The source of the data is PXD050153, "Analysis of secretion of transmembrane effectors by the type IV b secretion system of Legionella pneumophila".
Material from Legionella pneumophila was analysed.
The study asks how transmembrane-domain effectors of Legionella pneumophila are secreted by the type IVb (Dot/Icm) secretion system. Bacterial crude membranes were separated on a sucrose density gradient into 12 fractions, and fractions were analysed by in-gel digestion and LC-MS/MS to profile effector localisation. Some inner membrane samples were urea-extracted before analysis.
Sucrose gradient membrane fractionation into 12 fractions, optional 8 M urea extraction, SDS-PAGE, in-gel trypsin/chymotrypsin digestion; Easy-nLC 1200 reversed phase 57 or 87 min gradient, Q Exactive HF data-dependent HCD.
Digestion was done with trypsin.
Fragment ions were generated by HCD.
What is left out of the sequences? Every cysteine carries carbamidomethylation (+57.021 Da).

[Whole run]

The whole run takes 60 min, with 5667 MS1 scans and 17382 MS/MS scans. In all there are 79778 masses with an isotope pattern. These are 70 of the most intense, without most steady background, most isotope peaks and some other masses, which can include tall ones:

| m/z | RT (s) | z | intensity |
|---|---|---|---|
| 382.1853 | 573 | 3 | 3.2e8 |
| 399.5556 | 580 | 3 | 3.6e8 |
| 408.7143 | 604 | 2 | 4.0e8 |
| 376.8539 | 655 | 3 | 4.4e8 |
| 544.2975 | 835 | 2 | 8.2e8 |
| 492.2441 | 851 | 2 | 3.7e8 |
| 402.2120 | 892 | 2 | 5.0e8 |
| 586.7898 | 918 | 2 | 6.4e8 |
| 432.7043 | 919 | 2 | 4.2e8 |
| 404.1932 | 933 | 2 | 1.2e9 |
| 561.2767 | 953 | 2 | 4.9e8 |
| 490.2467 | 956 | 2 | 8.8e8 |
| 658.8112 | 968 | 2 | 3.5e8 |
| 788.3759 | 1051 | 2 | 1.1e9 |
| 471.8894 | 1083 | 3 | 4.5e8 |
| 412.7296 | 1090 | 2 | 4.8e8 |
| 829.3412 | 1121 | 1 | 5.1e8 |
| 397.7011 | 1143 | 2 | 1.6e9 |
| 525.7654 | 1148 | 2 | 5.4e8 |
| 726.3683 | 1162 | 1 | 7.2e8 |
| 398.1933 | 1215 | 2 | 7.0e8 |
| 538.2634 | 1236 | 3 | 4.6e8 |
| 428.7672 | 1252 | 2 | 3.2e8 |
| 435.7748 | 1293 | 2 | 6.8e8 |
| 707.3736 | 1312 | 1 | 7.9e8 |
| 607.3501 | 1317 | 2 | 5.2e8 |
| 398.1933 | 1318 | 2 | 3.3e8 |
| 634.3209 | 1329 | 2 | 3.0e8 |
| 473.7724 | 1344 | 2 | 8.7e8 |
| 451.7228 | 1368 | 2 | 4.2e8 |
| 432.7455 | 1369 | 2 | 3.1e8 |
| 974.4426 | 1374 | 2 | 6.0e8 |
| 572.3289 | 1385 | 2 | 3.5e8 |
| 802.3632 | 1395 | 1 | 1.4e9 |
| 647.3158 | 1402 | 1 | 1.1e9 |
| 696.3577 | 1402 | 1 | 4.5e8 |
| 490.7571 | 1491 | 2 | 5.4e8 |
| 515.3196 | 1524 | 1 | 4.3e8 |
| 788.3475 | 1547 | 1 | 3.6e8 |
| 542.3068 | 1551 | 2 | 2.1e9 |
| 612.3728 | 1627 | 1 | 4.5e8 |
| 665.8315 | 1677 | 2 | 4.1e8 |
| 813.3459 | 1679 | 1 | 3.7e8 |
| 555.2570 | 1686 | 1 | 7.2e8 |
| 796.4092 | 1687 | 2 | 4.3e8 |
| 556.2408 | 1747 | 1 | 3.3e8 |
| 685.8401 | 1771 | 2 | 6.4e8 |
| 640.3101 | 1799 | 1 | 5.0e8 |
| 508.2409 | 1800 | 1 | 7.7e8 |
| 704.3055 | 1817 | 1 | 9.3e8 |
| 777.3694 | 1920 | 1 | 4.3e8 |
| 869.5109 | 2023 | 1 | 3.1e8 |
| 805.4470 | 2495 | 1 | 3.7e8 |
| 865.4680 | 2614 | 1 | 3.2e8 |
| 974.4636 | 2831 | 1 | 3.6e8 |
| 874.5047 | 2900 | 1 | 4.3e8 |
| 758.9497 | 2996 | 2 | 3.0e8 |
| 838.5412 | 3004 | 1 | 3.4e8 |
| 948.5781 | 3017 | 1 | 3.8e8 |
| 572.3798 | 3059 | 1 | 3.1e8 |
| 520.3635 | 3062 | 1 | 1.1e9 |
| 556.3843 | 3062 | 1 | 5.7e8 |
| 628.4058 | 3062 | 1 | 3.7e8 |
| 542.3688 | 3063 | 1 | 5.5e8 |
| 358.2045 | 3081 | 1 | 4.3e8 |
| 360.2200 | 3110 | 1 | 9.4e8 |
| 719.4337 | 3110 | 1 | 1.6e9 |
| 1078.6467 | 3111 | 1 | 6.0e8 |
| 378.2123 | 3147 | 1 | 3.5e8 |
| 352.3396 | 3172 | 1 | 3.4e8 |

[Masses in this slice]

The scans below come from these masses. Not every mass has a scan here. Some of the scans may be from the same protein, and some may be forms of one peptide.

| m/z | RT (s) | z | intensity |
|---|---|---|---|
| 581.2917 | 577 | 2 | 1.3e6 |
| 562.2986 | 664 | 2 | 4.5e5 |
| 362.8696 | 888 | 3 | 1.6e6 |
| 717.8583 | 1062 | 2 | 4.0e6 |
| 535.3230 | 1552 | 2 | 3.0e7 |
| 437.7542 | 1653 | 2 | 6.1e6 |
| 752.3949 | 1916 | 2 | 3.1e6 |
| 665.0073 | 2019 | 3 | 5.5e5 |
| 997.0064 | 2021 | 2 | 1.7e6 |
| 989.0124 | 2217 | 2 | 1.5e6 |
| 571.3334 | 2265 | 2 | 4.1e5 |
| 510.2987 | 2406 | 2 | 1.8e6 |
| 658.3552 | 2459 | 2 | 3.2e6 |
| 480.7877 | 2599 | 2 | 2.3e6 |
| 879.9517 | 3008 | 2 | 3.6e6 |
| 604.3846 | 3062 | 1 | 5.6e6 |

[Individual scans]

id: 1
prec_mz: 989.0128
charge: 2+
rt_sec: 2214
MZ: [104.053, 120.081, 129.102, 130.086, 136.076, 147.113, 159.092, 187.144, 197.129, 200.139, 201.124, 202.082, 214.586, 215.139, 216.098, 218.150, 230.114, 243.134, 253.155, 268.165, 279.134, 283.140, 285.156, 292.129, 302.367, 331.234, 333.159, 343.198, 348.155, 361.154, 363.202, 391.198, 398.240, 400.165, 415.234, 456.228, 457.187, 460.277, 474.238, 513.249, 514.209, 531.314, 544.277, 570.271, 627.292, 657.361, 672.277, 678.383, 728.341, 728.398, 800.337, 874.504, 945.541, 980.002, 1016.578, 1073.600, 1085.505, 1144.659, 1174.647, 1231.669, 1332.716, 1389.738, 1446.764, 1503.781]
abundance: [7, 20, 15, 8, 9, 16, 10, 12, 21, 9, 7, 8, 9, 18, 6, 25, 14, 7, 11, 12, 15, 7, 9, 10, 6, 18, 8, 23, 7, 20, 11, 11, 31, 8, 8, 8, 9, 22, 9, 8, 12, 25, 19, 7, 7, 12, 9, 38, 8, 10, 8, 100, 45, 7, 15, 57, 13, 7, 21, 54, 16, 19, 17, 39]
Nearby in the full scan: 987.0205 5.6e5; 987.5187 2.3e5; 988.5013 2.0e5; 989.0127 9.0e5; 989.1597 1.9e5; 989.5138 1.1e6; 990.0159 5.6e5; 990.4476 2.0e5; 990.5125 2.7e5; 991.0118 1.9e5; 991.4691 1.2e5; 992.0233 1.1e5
Rank 1: ITAGMGGGTGTGAAPVFAEIAK 0.99
From: Cell division protein FtsZ (ftsZ, Q5ZSB0)
Fragment assignments: 147.113 y1+, 218.150 y2+, 331.234 y3+, 460.277 y4+, 531.314 y5+, 678.383 y6+, 874.504 y8+, 945.541 y9+, 1016.578 y10+, 1073.600 y11+, 1174.647 y12+, 1231.669 y13+, 1332.716 y14+, 1389.738 y15+, 1446.764 y16+, 1503.781 y17+, 215.139 b2+, 343.198 b4+, 474.238 b5+, 129.102 y1-H2O+, 130.086 y1-NH3+, 200.139 y2-H2O+, 201.124 y2-NH3+, 197.129 b2-H2O+, 268.165 b3-H2O+, 456.228 b5-H2O+, 513.249 b6-H2O+, 570.271 b7-H2O+, 627.292 b8-H2O+, 728.341 b9-H2O+, 1085.505 b14-H2O+, 187.144 a2+, 980.002 p-H2O++, 216.098 int(GGT), 230.114 int(TAG), 243.134 int(EI), 348.155 int(FAE), 361.154 int(TAGM), 415.234 int(APVF), 544.277 int(PVFAE), 657.361 int(PVFAEI), 104.053 immonium M, 120.081 immonium F

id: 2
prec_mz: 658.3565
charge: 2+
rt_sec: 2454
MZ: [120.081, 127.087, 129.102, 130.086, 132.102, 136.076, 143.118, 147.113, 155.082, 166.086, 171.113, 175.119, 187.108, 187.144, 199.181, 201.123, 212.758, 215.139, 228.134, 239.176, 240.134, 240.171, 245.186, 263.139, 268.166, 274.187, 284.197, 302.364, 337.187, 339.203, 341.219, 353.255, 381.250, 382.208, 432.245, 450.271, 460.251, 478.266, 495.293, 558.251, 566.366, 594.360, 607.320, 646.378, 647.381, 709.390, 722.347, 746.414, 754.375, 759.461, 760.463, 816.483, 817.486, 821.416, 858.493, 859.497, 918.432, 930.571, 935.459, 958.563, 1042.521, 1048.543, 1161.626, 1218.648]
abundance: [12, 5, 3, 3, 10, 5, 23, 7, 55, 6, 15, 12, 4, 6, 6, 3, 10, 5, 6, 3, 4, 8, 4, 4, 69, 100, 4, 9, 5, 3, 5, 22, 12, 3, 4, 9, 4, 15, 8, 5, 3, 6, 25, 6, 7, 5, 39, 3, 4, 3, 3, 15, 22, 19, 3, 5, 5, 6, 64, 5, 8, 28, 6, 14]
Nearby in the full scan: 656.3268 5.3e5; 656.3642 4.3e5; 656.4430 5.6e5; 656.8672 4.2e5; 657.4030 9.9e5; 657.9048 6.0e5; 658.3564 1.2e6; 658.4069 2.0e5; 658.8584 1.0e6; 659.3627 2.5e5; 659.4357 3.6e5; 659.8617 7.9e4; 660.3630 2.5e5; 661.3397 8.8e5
Rank 1: PGLINVDFADVR 0.99
From: Cell division protein FtsZ (ftsZ, Q5ZSB0)
Fragment assignments: 175.119 y1+, 274.187 y2+, 460.251 y4+, 607.320 y5+, 722.347 y6+, 821.416 y7+, 935.459 y8+, 1048.543 y9+, 1161.626 y10+, 1218.648 y11+, 155.082 b2+, 268.166 b3+, 381.250 b4+, 495.293 b5+, 594.360 b6+, 709.390 b7+, 1042.521 b10+, 918.432 y8-NH3+, 478.266 b5-NH3+, 127.087 a2+, 240.171 a3+, 353.255 a4+, 566.366 a6+, 143.118 int(GL-CO), 171.113 int(GL), 228.134 int(IN), 284.197 int(GLI), 341.219 int(LIN), 120.081 immonium F

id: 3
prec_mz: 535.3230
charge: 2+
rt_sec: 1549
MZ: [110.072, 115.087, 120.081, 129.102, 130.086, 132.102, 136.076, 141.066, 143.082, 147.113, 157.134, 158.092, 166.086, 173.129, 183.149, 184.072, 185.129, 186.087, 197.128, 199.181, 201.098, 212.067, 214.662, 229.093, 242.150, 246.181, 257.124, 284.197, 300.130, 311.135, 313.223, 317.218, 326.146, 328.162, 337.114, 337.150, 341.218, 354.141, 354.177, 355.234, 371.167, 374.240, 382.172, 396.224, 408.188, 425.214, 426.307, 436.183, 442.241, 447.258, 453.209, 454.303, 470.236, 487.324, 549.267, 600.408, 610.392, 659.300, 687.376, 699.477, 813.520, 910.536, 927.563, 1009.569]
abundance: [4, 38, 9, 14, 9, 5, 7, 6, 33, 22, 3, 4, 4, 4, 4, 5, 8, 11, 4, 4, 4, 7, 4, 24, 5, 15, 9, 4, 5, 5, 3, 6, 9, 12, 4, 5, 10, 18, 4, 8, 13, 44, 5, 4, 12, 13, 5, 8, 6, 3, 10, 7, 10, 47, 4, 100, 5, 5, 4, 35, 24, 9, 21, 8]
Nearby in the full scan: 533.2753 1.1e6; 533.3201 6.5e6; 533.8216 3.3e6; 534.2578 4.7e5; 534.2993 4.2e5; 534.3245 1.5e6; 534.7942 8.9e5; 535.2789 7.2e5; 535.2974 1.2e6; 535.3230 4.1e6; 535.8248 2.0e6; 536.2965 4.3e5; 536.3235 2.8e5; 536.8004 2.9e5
Rank 1: AANNVLLGAVK 0.99
From: Cell division protein FtsZ (ftsZ, Q5ZSB0)
Fragment assignments: 147.113 y1+, 246.181 y2+, 317.218 y3+, 374.240 y4+, 487.324 y5+, 600.408 y6+, 699.477 y7+, 813.520 y8+, 927.563 y9+, 143.082 b2+, 257.124 b3+, 371.167 b4+, 470.236 b5+, 129.102 y1-H2O+, 130.086 y1-NH3+, 910.536 y9-NH3+, 354.141 b4-NH3+, 453.209 b5-NH3+, 115.087 a2+, 442.241 a5+, 158.092 int(AN-CO), 186.087 int(AN), 201.098 int(NN-CO), 229.093 int(NN), 242.150 int(LGA), 284.197 int(LLG), 300.130 int(ANN), 328.162 int(NNV), 341.218 int(LGAV), 355.234 int(LLGA)

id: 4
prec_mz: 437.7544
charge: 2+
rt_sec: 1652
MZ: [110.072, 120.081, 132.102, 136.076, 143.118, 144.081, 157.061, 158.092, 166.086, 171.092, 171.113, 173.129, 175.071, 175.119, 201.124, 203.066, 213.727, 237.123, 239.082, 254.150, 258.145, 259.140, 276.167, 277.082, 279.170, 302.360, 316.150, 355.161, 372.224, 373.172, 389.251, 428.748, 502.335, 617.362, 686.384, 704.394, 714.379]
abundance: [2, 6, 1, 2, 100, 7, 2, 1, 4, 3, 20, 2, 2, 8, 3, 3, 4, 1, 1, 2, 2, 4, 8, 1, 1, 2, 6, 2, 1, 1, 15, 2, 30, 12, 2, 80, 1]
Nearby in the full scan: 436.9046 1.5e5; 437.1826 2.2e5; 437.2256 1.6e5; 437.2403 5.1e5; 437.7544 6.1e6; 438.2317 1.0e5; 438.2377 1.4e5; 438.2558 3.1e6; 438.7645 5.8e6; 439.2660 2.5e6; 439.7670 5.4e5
Rank 1: GISDLITR 0.99
From: Cell division protein FtsZ (ftsZ, Q5ZSB0)
Fragment assignments: 175.119 y1+, 276.167 y2+, 389.251 y3+, 502.335 y4+, 617.362 y5+, 704.394 y6+, 171.113 b2+, 258.145 b3+, 373.172 b4+, 158.092 y1-NH3+, 259.140 y2-NH3+, 372.224 y3-NH3+, 686.384 y6-H2O+, 355.161 b4-H2O+, 143.118 a2+, 428.748 p-H2O++, 173.129 int(IS-CO), 175.071 int(SD-CO), 201.124 int(IS), 203.066 int(SD), 316.150 int(ISD)

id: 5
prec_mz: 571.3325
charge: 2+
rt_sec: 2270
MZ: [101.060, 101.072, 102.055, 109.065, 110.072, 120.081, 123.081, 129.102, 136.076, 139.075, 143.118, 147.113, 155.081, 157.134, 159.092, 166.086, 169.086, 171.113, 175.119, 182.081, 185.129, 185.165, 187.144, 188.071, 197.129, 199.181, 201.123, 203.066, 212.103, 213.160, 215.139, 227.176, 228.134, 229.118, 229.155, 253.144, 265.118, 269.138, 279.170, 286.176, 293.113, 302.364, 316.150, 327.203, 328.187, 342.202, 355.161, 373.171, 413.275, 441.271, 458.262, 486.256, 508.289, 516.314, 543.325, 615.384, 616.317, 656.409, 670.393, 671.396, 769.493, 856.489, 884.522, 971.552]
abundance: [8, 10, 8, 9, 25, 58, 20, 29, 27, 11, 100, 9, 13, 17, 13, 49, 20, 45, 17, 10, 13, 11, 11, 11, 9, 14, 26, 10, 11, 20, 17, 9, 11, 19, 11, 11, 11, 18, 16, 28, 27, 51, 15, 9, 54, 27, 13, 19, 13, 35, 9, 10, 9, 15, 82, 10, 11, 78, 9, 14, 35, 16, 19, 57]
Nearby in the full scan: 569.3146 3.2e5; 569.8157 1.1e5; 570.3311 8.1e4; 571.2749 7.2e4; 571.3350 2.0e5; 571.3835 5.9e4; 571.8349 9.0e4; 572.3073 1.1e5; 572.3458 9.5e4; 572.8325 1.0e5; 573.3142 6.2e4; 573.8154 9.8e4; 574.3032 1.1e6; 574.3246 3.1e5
Against scan 4, this peptide measures about 267.16 Da heavier. The peaks in common include scan 4's b2+ and b4+. Shifted by that mass: that scan's y2+ to 543.325 (y5+ here), y3+ to 656.409 (y6+ here), y4+ to 769.493 (y7+ here), y5+ to 884.522 (y8+ here), y6+ to 971.552 (y9+ here).
Rank 1: GISDLITRPGL 0.99
From: Cell division protein FtsZ (ftsZ, Q5ZSB0)
Fragment assignments: 286.176 y3+, 543.325 y5+, 656.409 y6+, 769.493 y7+, 884.522 y8+, 971.552 y9+, 171.113 b2+, 373.171 b4+, 486.256 b5+, 856.489 b8+, 355.161 b4-H2O+, 143.118 a2+, 458.262 a5+, 316.150 int(ISD), 342.202 int(DLI)

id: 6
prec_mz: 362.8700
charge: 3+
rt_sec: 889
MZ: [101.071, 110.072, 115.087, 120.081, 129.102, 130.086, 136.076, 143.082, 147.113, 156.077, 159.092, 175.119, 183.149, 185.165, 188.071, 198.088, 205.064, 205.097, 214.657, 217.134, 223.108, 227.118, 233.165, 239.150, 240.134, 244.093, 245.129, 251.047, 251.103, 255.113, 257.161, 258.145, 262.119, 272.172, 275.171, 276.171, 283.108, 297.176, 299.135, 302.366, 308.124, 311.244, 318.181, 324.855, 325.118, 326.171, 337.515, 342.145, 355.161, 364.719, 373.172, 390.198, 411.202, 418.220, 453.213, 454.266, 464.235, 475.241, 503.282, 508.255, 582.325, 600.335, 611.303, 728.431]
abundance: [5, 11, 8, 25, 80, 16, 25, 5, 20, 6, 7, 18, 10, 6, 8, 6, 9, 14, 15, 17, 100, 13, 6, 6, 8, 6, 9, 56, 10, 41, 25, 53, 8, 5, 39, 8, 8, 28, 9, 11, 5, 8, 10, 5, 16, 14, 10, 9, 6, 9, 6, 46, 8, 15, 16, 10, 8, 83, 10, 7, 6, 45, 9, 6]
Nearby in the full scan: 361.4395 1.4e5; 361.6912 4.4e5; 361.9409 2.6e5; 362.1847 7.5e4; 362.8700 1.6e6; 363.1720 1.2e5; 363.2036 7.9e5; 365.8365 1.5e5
Rank 1: NPFKPIDQK 0.99
From: Pilus assembly protein PilP (JBJ86_05265, A0AAN5PFN0)
Fragment assignments: 147.113 y1+, 275.171 y2+, 390.198 y3+, 503.282 y4+, 600.335 y5+, 728.431 y6+, 364.719 y6++, 324.855 y8+++, 129.102 y1-H2O+, 130.086 y1-NH3+, 257.161 y2-H2O+, 258.145 y2-NH3+, 373.172 y3-NH3+, 582.325 y5-H2O+, 342.145 b3-NH3+, 326.171 int(PID), 454.266 int(KPID), 101.071 immonium Q, 120.081 immonium F

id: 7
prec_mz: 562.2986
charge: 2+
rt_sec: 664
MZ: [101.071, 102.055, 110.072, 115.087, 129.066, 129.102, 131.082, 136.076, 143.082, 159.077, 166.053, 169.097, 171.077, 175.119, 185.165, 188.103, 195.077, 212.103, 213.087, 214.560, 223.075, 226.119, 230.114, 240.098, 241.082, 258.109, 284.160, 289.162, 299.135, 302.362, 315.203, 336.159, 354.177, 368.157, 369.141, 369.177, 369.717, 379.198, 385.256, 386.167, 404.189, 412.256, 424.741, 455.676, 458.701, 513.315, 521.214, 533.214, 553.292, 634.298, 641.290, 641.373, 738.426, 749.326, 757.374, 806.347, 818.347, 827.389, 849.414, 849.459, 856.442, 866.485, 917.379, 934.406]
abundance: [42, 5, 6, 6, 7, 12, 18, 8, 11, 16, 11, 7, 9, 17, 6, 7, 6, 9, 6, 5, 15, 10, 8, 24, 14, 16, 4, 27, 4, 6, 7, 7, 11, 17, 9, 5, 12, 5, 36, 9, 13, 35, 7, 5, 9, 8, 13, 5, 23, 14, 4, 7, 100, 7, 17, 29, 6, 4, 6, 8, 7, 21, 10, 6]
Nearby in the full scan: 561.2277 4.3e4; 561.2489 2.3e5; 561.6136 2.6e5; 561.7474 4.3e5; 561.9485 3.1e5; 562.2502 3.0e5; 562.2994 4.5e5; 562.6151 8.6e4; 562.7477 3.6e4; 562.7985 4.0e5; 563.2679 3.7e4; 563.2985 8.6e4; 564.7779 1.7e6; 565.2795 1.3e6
Rank 1: QQ[Deamidated]QPQQPLR 0.60; else Q[Deamidated]QQPQQPLR 0.40
From: Cell division protein FtsZ (ftsZ, Q5ZSB0)
Fragment assignments, taking the likeliest candidate: 175.119 y1+, 385.256 y3+, 513.315 y4+, 641.373 y5+, 738.426 y6+, 369.717 y6++, 866.485 y7+, 258.109 b2+, 386.167 b3+, 849.459 y7-NH3+, 240.098 b2-H2O+, 241.082 b2-NH3+, 368.157 b3-H2O+, 369.141 b3-NH3+, 101.071 a1+, 230.114 a2+, 553.292 p-H2O++, 226.119 int(QP), 354.177 int(QPQ)

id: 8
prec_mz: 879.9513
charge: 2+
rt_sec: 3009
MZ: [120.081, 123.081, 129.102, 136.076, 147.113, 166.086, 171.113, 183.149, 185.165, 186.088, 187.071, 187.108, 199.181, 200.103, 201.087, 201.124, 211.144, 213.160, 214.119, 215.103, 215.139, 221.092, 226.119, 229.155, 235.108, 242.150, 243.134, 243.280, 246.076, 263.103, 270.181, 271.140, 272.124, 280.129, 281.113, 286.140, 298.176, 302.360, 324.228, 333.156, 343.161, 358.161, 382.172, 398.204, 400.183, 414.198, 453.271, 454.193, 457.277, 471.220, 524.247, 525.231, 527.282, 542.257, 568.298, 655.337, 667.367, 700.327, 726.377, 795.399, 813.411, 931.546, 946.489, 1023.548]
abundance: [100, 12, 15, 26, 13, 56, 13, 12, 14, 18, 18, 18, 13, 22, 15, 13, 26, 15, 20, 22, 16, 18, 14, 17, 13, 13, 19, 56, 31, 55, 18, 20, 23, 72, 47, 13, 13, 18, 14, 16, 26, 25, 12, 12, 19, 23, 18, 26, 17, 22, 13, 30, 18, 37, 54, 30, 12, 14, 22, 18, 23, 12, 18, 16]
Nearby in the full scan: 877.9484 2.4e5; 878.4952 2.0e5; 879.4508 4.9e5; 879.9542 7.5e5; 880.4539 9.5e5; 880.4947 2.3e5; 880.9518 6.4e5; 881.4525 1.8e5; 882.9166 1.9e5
Rank 1: QAAEAAIASPLLEDVNF 0.99
From: Cell division protein FtsZ (ftsZ, Q5ZSB0)
Fragment assignments: 166.086 y1+, 280.129 y2+, 946.489 y8+, 200.103 b2+, 271.140 b3+, 400.183 b4+, 471.220 b5+, 542.257 b6+, 655.337 b7+, 726.377 b8+, 813.411 b9+, 1023.548 b11+, 263.103 y2-NH3+, 382.172 b4-H2O+, 454.193 b5-NH3+, 524.247 b6-H2O+, 525.231 b6-NH3+, 795.399 b9-H2O+, 183.149 int(PL-CO), 187.108 int(DV-CO), 201.087 int(AE), 211.144 int(PL), 214.119 int(VN), 215.103 int(DV), 215.139 int(LE-CO), 243.134 int(LE), 272.124 int(AAE), 298.176 int(SPL), 324.228 int(PLL), 343.161 int(AAEA), 358.161 int(LED), 453.271 int(PLLE), 568.298 int(PLLED), 667.367 int(PLLEDV), 120.081 immonium F

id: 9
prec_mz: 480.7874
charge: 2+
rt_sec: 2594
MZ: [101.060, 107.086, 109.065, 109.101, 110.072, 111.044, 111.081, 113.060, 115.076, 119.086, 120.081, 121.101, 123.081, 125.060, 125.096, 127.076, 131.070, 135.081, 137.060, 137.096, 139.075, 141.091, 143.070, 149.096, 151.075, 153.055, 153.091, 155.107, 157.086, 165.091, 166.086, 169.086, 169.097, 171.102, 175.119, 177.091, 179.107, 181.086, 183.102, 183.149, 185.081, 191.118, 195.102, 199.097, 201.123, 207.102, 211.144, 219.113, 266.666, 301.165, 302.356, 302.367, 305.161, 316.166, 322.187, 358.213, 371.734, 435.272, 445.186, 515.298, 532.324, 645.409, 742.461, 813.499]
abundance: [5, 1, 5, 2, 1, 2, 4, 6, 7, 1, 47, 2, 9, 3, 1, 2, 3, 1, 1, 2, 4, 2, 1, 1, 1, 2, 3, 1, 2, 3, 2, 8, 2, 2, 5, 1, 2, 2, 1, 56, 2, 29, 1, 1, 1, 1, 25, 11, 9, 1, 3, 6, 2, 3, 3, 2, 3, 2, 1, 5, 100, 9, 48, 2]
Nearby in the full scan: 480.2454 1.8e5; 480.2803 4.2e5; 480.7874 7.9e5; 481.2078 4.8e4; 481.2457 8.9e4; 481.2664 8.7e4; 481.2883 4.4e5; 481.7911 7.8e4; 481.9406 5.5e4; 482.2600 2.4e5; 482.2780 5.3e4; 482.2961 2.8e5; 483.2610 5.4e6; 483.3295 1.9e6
Rank 1: FAPLPIFR 0.99
From: Pilus assembly protein PilP (JBJ86_05265, A0AAN5PFN0)
Fragment assignments: 175.119 y1+, 322.187 y2+, 435.272 y3+, 532.324 y4+, 266.666 y4++, 645.409 y5+, 742.461 y6+, 371.734 y6++, 813.499 y7+, 219.113 b2+, 316.166 b3+, 305.161 y2-NH3+, 515.298 y4-NH3+, 191.118 a2+, 169.097 int(AP), 183.149 int(PL-CO), 211.144 int(PL), 358.213 int(PIF), 120.081 immonium F

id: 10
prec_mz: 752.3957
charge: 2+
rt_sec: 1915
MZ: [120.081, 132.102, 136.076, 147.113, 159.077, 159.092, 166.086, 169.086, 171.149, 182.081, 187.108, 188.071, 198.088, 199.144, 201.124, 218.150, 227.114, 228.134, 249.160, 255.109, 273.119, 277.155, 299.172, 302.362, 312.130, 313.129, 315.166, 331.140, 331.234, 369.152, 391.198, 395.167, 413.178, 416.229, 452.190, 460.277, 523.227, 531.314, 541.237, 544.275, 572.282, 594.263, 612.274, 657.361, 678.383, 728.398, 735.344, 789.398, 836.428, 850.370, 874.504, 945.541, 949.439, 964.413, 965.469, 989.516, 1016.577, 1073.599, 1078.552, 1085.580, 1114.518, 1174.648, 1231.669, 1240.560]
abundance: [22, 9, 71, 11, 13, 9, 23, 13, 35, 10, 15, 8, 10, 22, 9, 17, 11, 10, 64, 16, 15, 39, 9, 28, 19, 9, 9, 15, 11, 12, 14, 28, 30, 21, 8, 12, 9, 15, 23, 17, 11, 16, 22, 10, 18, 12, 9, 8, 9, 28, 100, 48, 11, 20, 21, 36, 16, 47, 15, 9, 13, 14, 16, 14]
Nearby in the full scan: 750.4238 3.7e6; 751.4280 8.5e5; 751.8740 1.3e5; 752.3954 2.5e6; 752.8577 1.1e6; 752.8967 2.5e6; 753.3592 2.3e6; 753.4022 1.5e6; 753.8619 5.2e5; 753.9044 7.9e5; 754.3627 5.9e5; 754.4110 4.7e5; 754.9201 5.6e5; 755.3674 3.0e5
Against scan 1, this peptide measures about 473.23 Da lighter. Shared peaks include scan 1's y5+, y6+, y8+, y9+, y10+, y11+, y12+ and y13+.
Rank 1: GGGTGTGAAPVFAEIAK 0.99
From: Cell division protein FtsZ (ftsZ, Q5ZSB0)
Fragment assignments: 147.113 y1+, 218.150 y2+, 331.234 y3+, 460.277 y4+, 531.314 y5+, 678.383 y6+, 874.504 y8+, 945.541 y9+, 1016.577 y10+, 1073.599 y11+, 1174.648 y12+, 1231.669 y13+, 273.119 b4+, 201.124 y2-NH3+, 255.109 b4-H2O+, 312.130 b5-H2O+, 413.178 b6-H2O+, 541.237 b8-H2O+, 612.274 b9-H2O+, 544.275 int(PVFAE), 657.361 int(PVFAEI), 120.081 immonium F

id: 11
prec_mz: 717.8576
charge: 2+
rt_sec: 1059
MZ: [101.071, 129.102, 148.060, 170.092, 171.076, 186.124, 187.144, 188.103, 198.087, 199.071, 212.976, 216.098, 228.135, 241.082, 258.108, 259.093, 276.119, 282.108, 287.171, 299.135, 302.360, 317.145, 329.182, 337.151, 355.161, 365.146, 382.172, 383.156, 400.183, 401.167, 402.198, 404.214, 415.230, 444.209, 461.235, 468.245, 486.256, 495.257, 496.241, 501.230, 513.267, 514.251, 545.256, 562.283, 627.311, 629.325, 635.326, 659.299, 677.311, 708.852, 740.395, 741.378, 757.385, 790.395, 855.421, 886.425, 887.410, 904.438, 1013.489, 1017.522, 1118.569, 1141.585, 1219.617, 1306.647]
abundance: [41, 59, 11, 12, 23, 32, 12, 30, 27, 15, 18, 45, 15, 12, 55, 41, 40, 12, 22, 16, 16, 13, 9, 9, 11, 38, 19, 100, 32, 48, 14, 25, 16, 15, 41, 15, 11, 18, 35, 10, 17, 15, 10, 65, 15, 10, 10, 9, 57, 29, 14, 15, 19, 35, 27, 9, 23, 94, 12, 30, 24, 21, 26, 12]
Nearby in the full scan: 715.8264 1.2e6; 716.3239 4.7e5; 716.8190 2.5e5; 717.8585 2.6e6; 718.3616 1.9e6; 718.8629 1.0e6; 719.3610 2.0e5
Rank 1: QSTTINLDTGKQE 0.99
From: Pilus assembly protein PilP (JBJ86_05265, A0AAN5PFN0)
Fragment assignments: 148.060 y1+, 276.119 y2+, 404.214 y3+, 461.235 y4+, 562.283 y5+, 677.311 y6+, 790.395 y7+, 904.438 y8+, 1017.522 y9+, 1118.569 y10+, 1219.617 y11+, 1306.647 y12+, 216.098 b2+, 317.145 b3+, 258.108 y2-H2O+, 259.093 y2-NH3+, 444.209 y4-NH3+, 545.256 y5-NH3+, 659.299 y6-H2O+, 886.425 y8-H2O+, 887.410 y8-NH3+, 198.087 b2-H2O+, 199.071 b2-NH3+, 299.135 b3-H2O+, 400.183 b4-H2O+, 401.167 b4-NH3+, 513.267 b5-H2O+, 514.251 b5-NH3+, 627.311 b6-H2O+, 740.395 b7-H2O+, 741.378 b7-NH3+, 855.421 b8-H2O+, 1013.489 b10-H2O+, 1141.585 b11-H2O+, 635.326 b12-H2O++, 101.071 a1+, 188.103 a2+, 708.852 p-H2O++, 186.124 int(GK), 228.135 int(IN), 287.171 int(TGK), 329.182 int(TIN), 402.198 int(DTGK), 415.230 int(TGKQ)

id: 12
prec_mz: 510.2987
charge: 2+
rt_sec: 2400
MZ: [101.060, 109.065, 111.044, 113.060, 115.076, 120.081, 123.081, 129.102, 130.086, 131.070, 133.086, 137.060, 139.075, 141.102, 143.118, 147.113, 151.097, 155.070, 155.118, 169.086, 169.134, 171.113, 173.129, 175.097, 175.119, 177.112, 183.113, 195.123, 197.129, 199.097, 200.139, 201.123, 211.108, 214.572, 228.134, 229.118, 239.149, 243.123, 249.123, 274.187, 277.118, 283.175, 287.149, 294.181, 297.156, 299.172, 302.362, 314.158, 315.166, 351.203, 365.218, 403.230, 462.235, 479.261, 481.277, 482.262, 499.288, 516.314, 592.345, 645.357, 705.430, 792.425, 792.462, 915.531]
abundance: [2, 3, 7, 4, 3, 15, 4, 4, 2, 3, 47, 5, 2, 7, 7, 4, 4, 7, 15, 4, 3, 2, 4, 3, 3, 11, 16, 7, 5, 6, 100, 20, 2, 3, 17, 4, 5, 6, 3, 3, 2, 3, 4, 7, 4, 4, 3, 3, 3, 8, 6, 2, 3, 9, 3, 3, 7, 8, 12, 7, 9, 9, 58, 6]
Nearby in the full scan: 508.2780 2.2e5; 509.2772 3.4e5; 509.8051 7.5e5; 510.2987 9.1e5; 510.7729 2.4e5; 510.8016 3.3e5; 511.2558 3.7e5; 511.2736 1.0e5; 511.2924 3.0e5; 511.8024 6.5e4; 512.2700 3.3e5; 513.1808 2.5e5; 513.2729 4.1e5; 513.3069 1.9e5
Rank 1: NISLLNAFK 0.99
From: Cell division protein FtsZ (ftsZ, Q5ZSB0)
Fragment assignments: 147.113 y1+, 294.181 y2+, 365.218 y3+, 479.261 y4+, 592.345 y5+, 705.430 y6+, 792.462 y7+, 228.134 b2+, 315.166 b3+, 129.102 y1-H2O+, 130.086 y1-NH3+, 462.235 y4-NH3+, 211.108 b2-NH3+, 297.156 b3-H2O+, 200.139 a2+, 173.129 int(IS-CO), 183.113 int(IS-H2O), 201.123 int(IS), 299.172 int(LNA), 120.081 immonium F

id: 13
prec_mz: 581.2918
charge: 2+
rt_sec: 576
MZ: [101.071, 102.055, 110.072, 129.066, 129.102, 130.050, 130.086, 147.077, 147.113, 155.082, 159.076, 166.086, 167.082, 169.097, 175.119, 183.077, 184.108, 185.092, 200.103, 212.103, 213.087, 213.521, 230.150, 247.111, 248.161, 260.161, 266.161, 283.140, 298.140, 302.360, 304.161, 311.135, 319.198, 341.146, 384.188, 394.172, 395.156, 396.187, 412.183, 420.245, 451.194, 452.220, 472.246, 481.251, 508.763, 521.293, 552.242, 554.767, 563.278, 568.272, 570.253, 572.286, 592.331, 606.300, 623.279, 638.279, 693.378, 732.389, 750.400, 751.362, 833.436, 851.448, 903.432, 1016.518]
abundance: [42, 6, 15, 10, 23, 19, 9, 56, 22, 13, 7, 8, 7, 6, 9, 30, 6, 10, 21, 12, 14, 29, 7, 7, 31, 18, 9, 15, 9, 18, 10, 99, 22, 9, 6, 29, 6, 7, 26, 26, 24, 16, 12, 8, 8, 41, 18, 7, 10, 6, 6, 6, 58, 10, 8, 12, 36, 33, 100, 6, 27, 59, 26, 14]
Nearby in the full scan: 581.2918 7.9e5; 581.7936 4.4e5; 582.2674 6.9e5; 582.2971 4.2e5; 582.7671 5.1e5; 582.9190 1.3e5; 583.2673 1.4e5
Rank 1: [Gln->pyro-Glu]-QAQTGTATTATK 0.99
From: Cell division protein FtsZ (ftsZ, Q5ZSB0)
Fragment assignments: 147.113 y1+, 248.161 y2+, 319.198 y3+, 420.245 y4+, 521.293 y5+, 592.331 y6+, 693.378 y7+, 750.400 y8+, 851.448 y9+, 183.077 b2+, 311.135 b3+, 412.183 b4+, 570.253 b6+, 129.102 y1-H2O+, 130.086 y1-NH3+, 230.150 y2-H2O+, 732.389 y8-H2O+, 833.436 y9-H2O+, 481.251 y10-H2O++, 394.172 b4-H2O+, 395.156 b4-NH3+, 451.194 b5-H2O+, 552.242 b6-H2O+, 623.279 b7-H2O+, 155.082 a2+, 283.140 a3+, 384.188 a4+, 572.286 p-H2O++, 159.076 int(TG), 200.103 int(AQ), 101.071 immonium Q

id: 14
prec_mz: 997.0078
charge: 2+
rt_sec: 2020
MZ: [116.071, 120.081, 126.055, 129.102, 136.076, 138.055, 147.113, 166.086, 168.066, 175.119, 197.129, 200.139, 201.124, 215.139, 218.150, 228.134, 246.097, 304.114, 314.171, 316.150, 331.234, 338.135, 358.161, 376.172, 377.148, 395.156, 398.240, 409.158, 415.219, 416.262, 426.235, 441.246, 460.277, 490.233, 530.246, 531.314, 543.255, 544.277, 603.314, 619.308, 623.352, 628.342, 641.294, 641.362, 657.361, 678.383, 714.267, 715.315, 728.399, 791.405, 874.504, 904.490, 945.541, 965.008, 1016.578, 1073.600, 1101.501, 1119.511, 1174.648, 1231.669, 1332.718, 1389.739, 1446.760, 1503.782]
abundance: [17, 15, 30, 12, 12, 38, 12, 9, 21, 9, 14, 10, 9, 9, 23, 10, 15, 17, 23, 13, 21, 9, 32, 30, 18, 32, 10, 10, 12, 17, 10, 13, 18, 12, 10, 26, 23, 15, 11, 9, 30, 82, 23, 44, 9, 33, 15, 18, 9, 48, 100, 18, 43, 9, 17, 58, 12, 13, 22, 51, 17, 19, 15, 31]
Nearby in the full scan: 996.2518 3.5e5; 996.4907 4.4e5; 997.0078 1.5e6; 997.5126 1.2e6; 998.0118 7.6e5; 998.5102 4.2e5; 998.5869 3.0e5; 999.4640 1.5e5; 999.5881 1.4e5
Relative to scan 1, the neutral mass is about 15.99 Da heavier. Recurring here: scan 1's y10+, y11+, y12+, y13+, y14+, y15+, y16+ and y17+. Shifted by that mass: scan 1's b5+ to 490.233.
Rank 1: ITAGM[Oxidation]GGGTGTGAAPVFAEIAK 0.99
From: Cell division protein FtsZ (ftsZ, Q5ZSB0)
Fragment assignments: 147.113 y1+, 218.150 y2+, 331.234 y3+, 460.277 y4+, 531.314 y5+, 678.383 y6+, 874.504 y8+, 945.541 y9+, 1016.578 y10+, 1073.600 y11+, 1174.648 y12+, 1231.669 y13+, 1332.718 y14+, 1389.739 y15+, 1446.760 y16+, 1503.782 y17+, 215.139 b2+, 490.233 b5+, 1119.511 b14+, 129.102 y1-H2O+, 200.139 y2-H2O+, 201.124 y2-NH3+, 197.129 b2-H2O+, 426.235 b5-CH4SO+, 1101.501 b14-H2O+, 965.008 p-CH4SO++, 314.171 int(AEI), 377.148 int(TAGM[Oxidation]), 544.277 int(PVFAE), 657.361 int(PVFAEI), 120.081 immonium F

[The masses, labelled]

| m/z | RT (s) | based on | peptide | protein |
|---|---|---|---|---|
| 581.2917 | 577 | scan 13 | [Gln->pyro-Glu]-QAQTGTATTATK | ftsZ |
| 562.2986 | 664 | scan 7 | QQ[Deamidated]QPQQPLR (site uncertain) | ftsZ |
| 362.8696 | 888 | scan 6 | NPFKPIDQK | Pilus assembly protein PilP (A0AAN5PFN0) |
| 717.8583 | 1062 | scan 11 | QSTTINLDTGKQE | Pilus assembly protein PilP (A0AAN5PFN0) |
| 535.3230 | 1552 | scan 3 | AANNVLLGAVK | ftsZ |
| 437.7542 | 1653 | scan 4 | GISDLITR | ftsZ |
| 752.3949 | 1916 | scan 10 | GGGTGTGAAPVFAEIAK | ftsZ |
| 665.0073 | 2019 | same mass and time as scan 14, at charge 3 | ITAGM[Oxidation]GGGTGTGAAPVFAEIAK | ftsZ |
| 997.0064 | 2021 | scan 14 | ITAGM[Oxidation]GGGTGTGAAPVFAEIAK | ftsZ |
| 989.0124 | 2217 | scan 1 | ITAGMGGGTGTGAAPVFAEIAK | ftsZ |
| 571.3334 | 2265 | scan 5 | GISDLITRPGL | ftsZ |
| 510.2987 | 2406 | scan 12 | NISLLNAFK | ftsZ |
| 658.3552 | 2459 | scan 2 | PGLINVDFADVR | ftsZ |
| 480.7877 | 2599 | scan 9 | FAPLPIFR | Pilus assembly protein PilP (A0AAN5PFN0) |
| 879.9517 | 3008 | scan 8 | QAAEAAIASPLLEDVNF | ftsZ |
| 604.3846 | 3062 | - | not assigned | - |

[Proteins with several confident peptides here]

- Scans 1, 2, 3, 4, 5, 7, 8, 10, 12, 13 and 14: 10 peptides of Cell division protein FtsZ (ftsZ, Q5ZSB0). These scans cover residues 103-124, 178-217, 241-257, 325-333 and 360-371 of its 398 residues.
- Scans 6, 9 and 11: 3 peptides of Pilus assembly protein PilP (JBJ86_05265, A0AAN5PFN0). These scans cover residues 72-79, 88-96 and 183-195 of its 195 residues.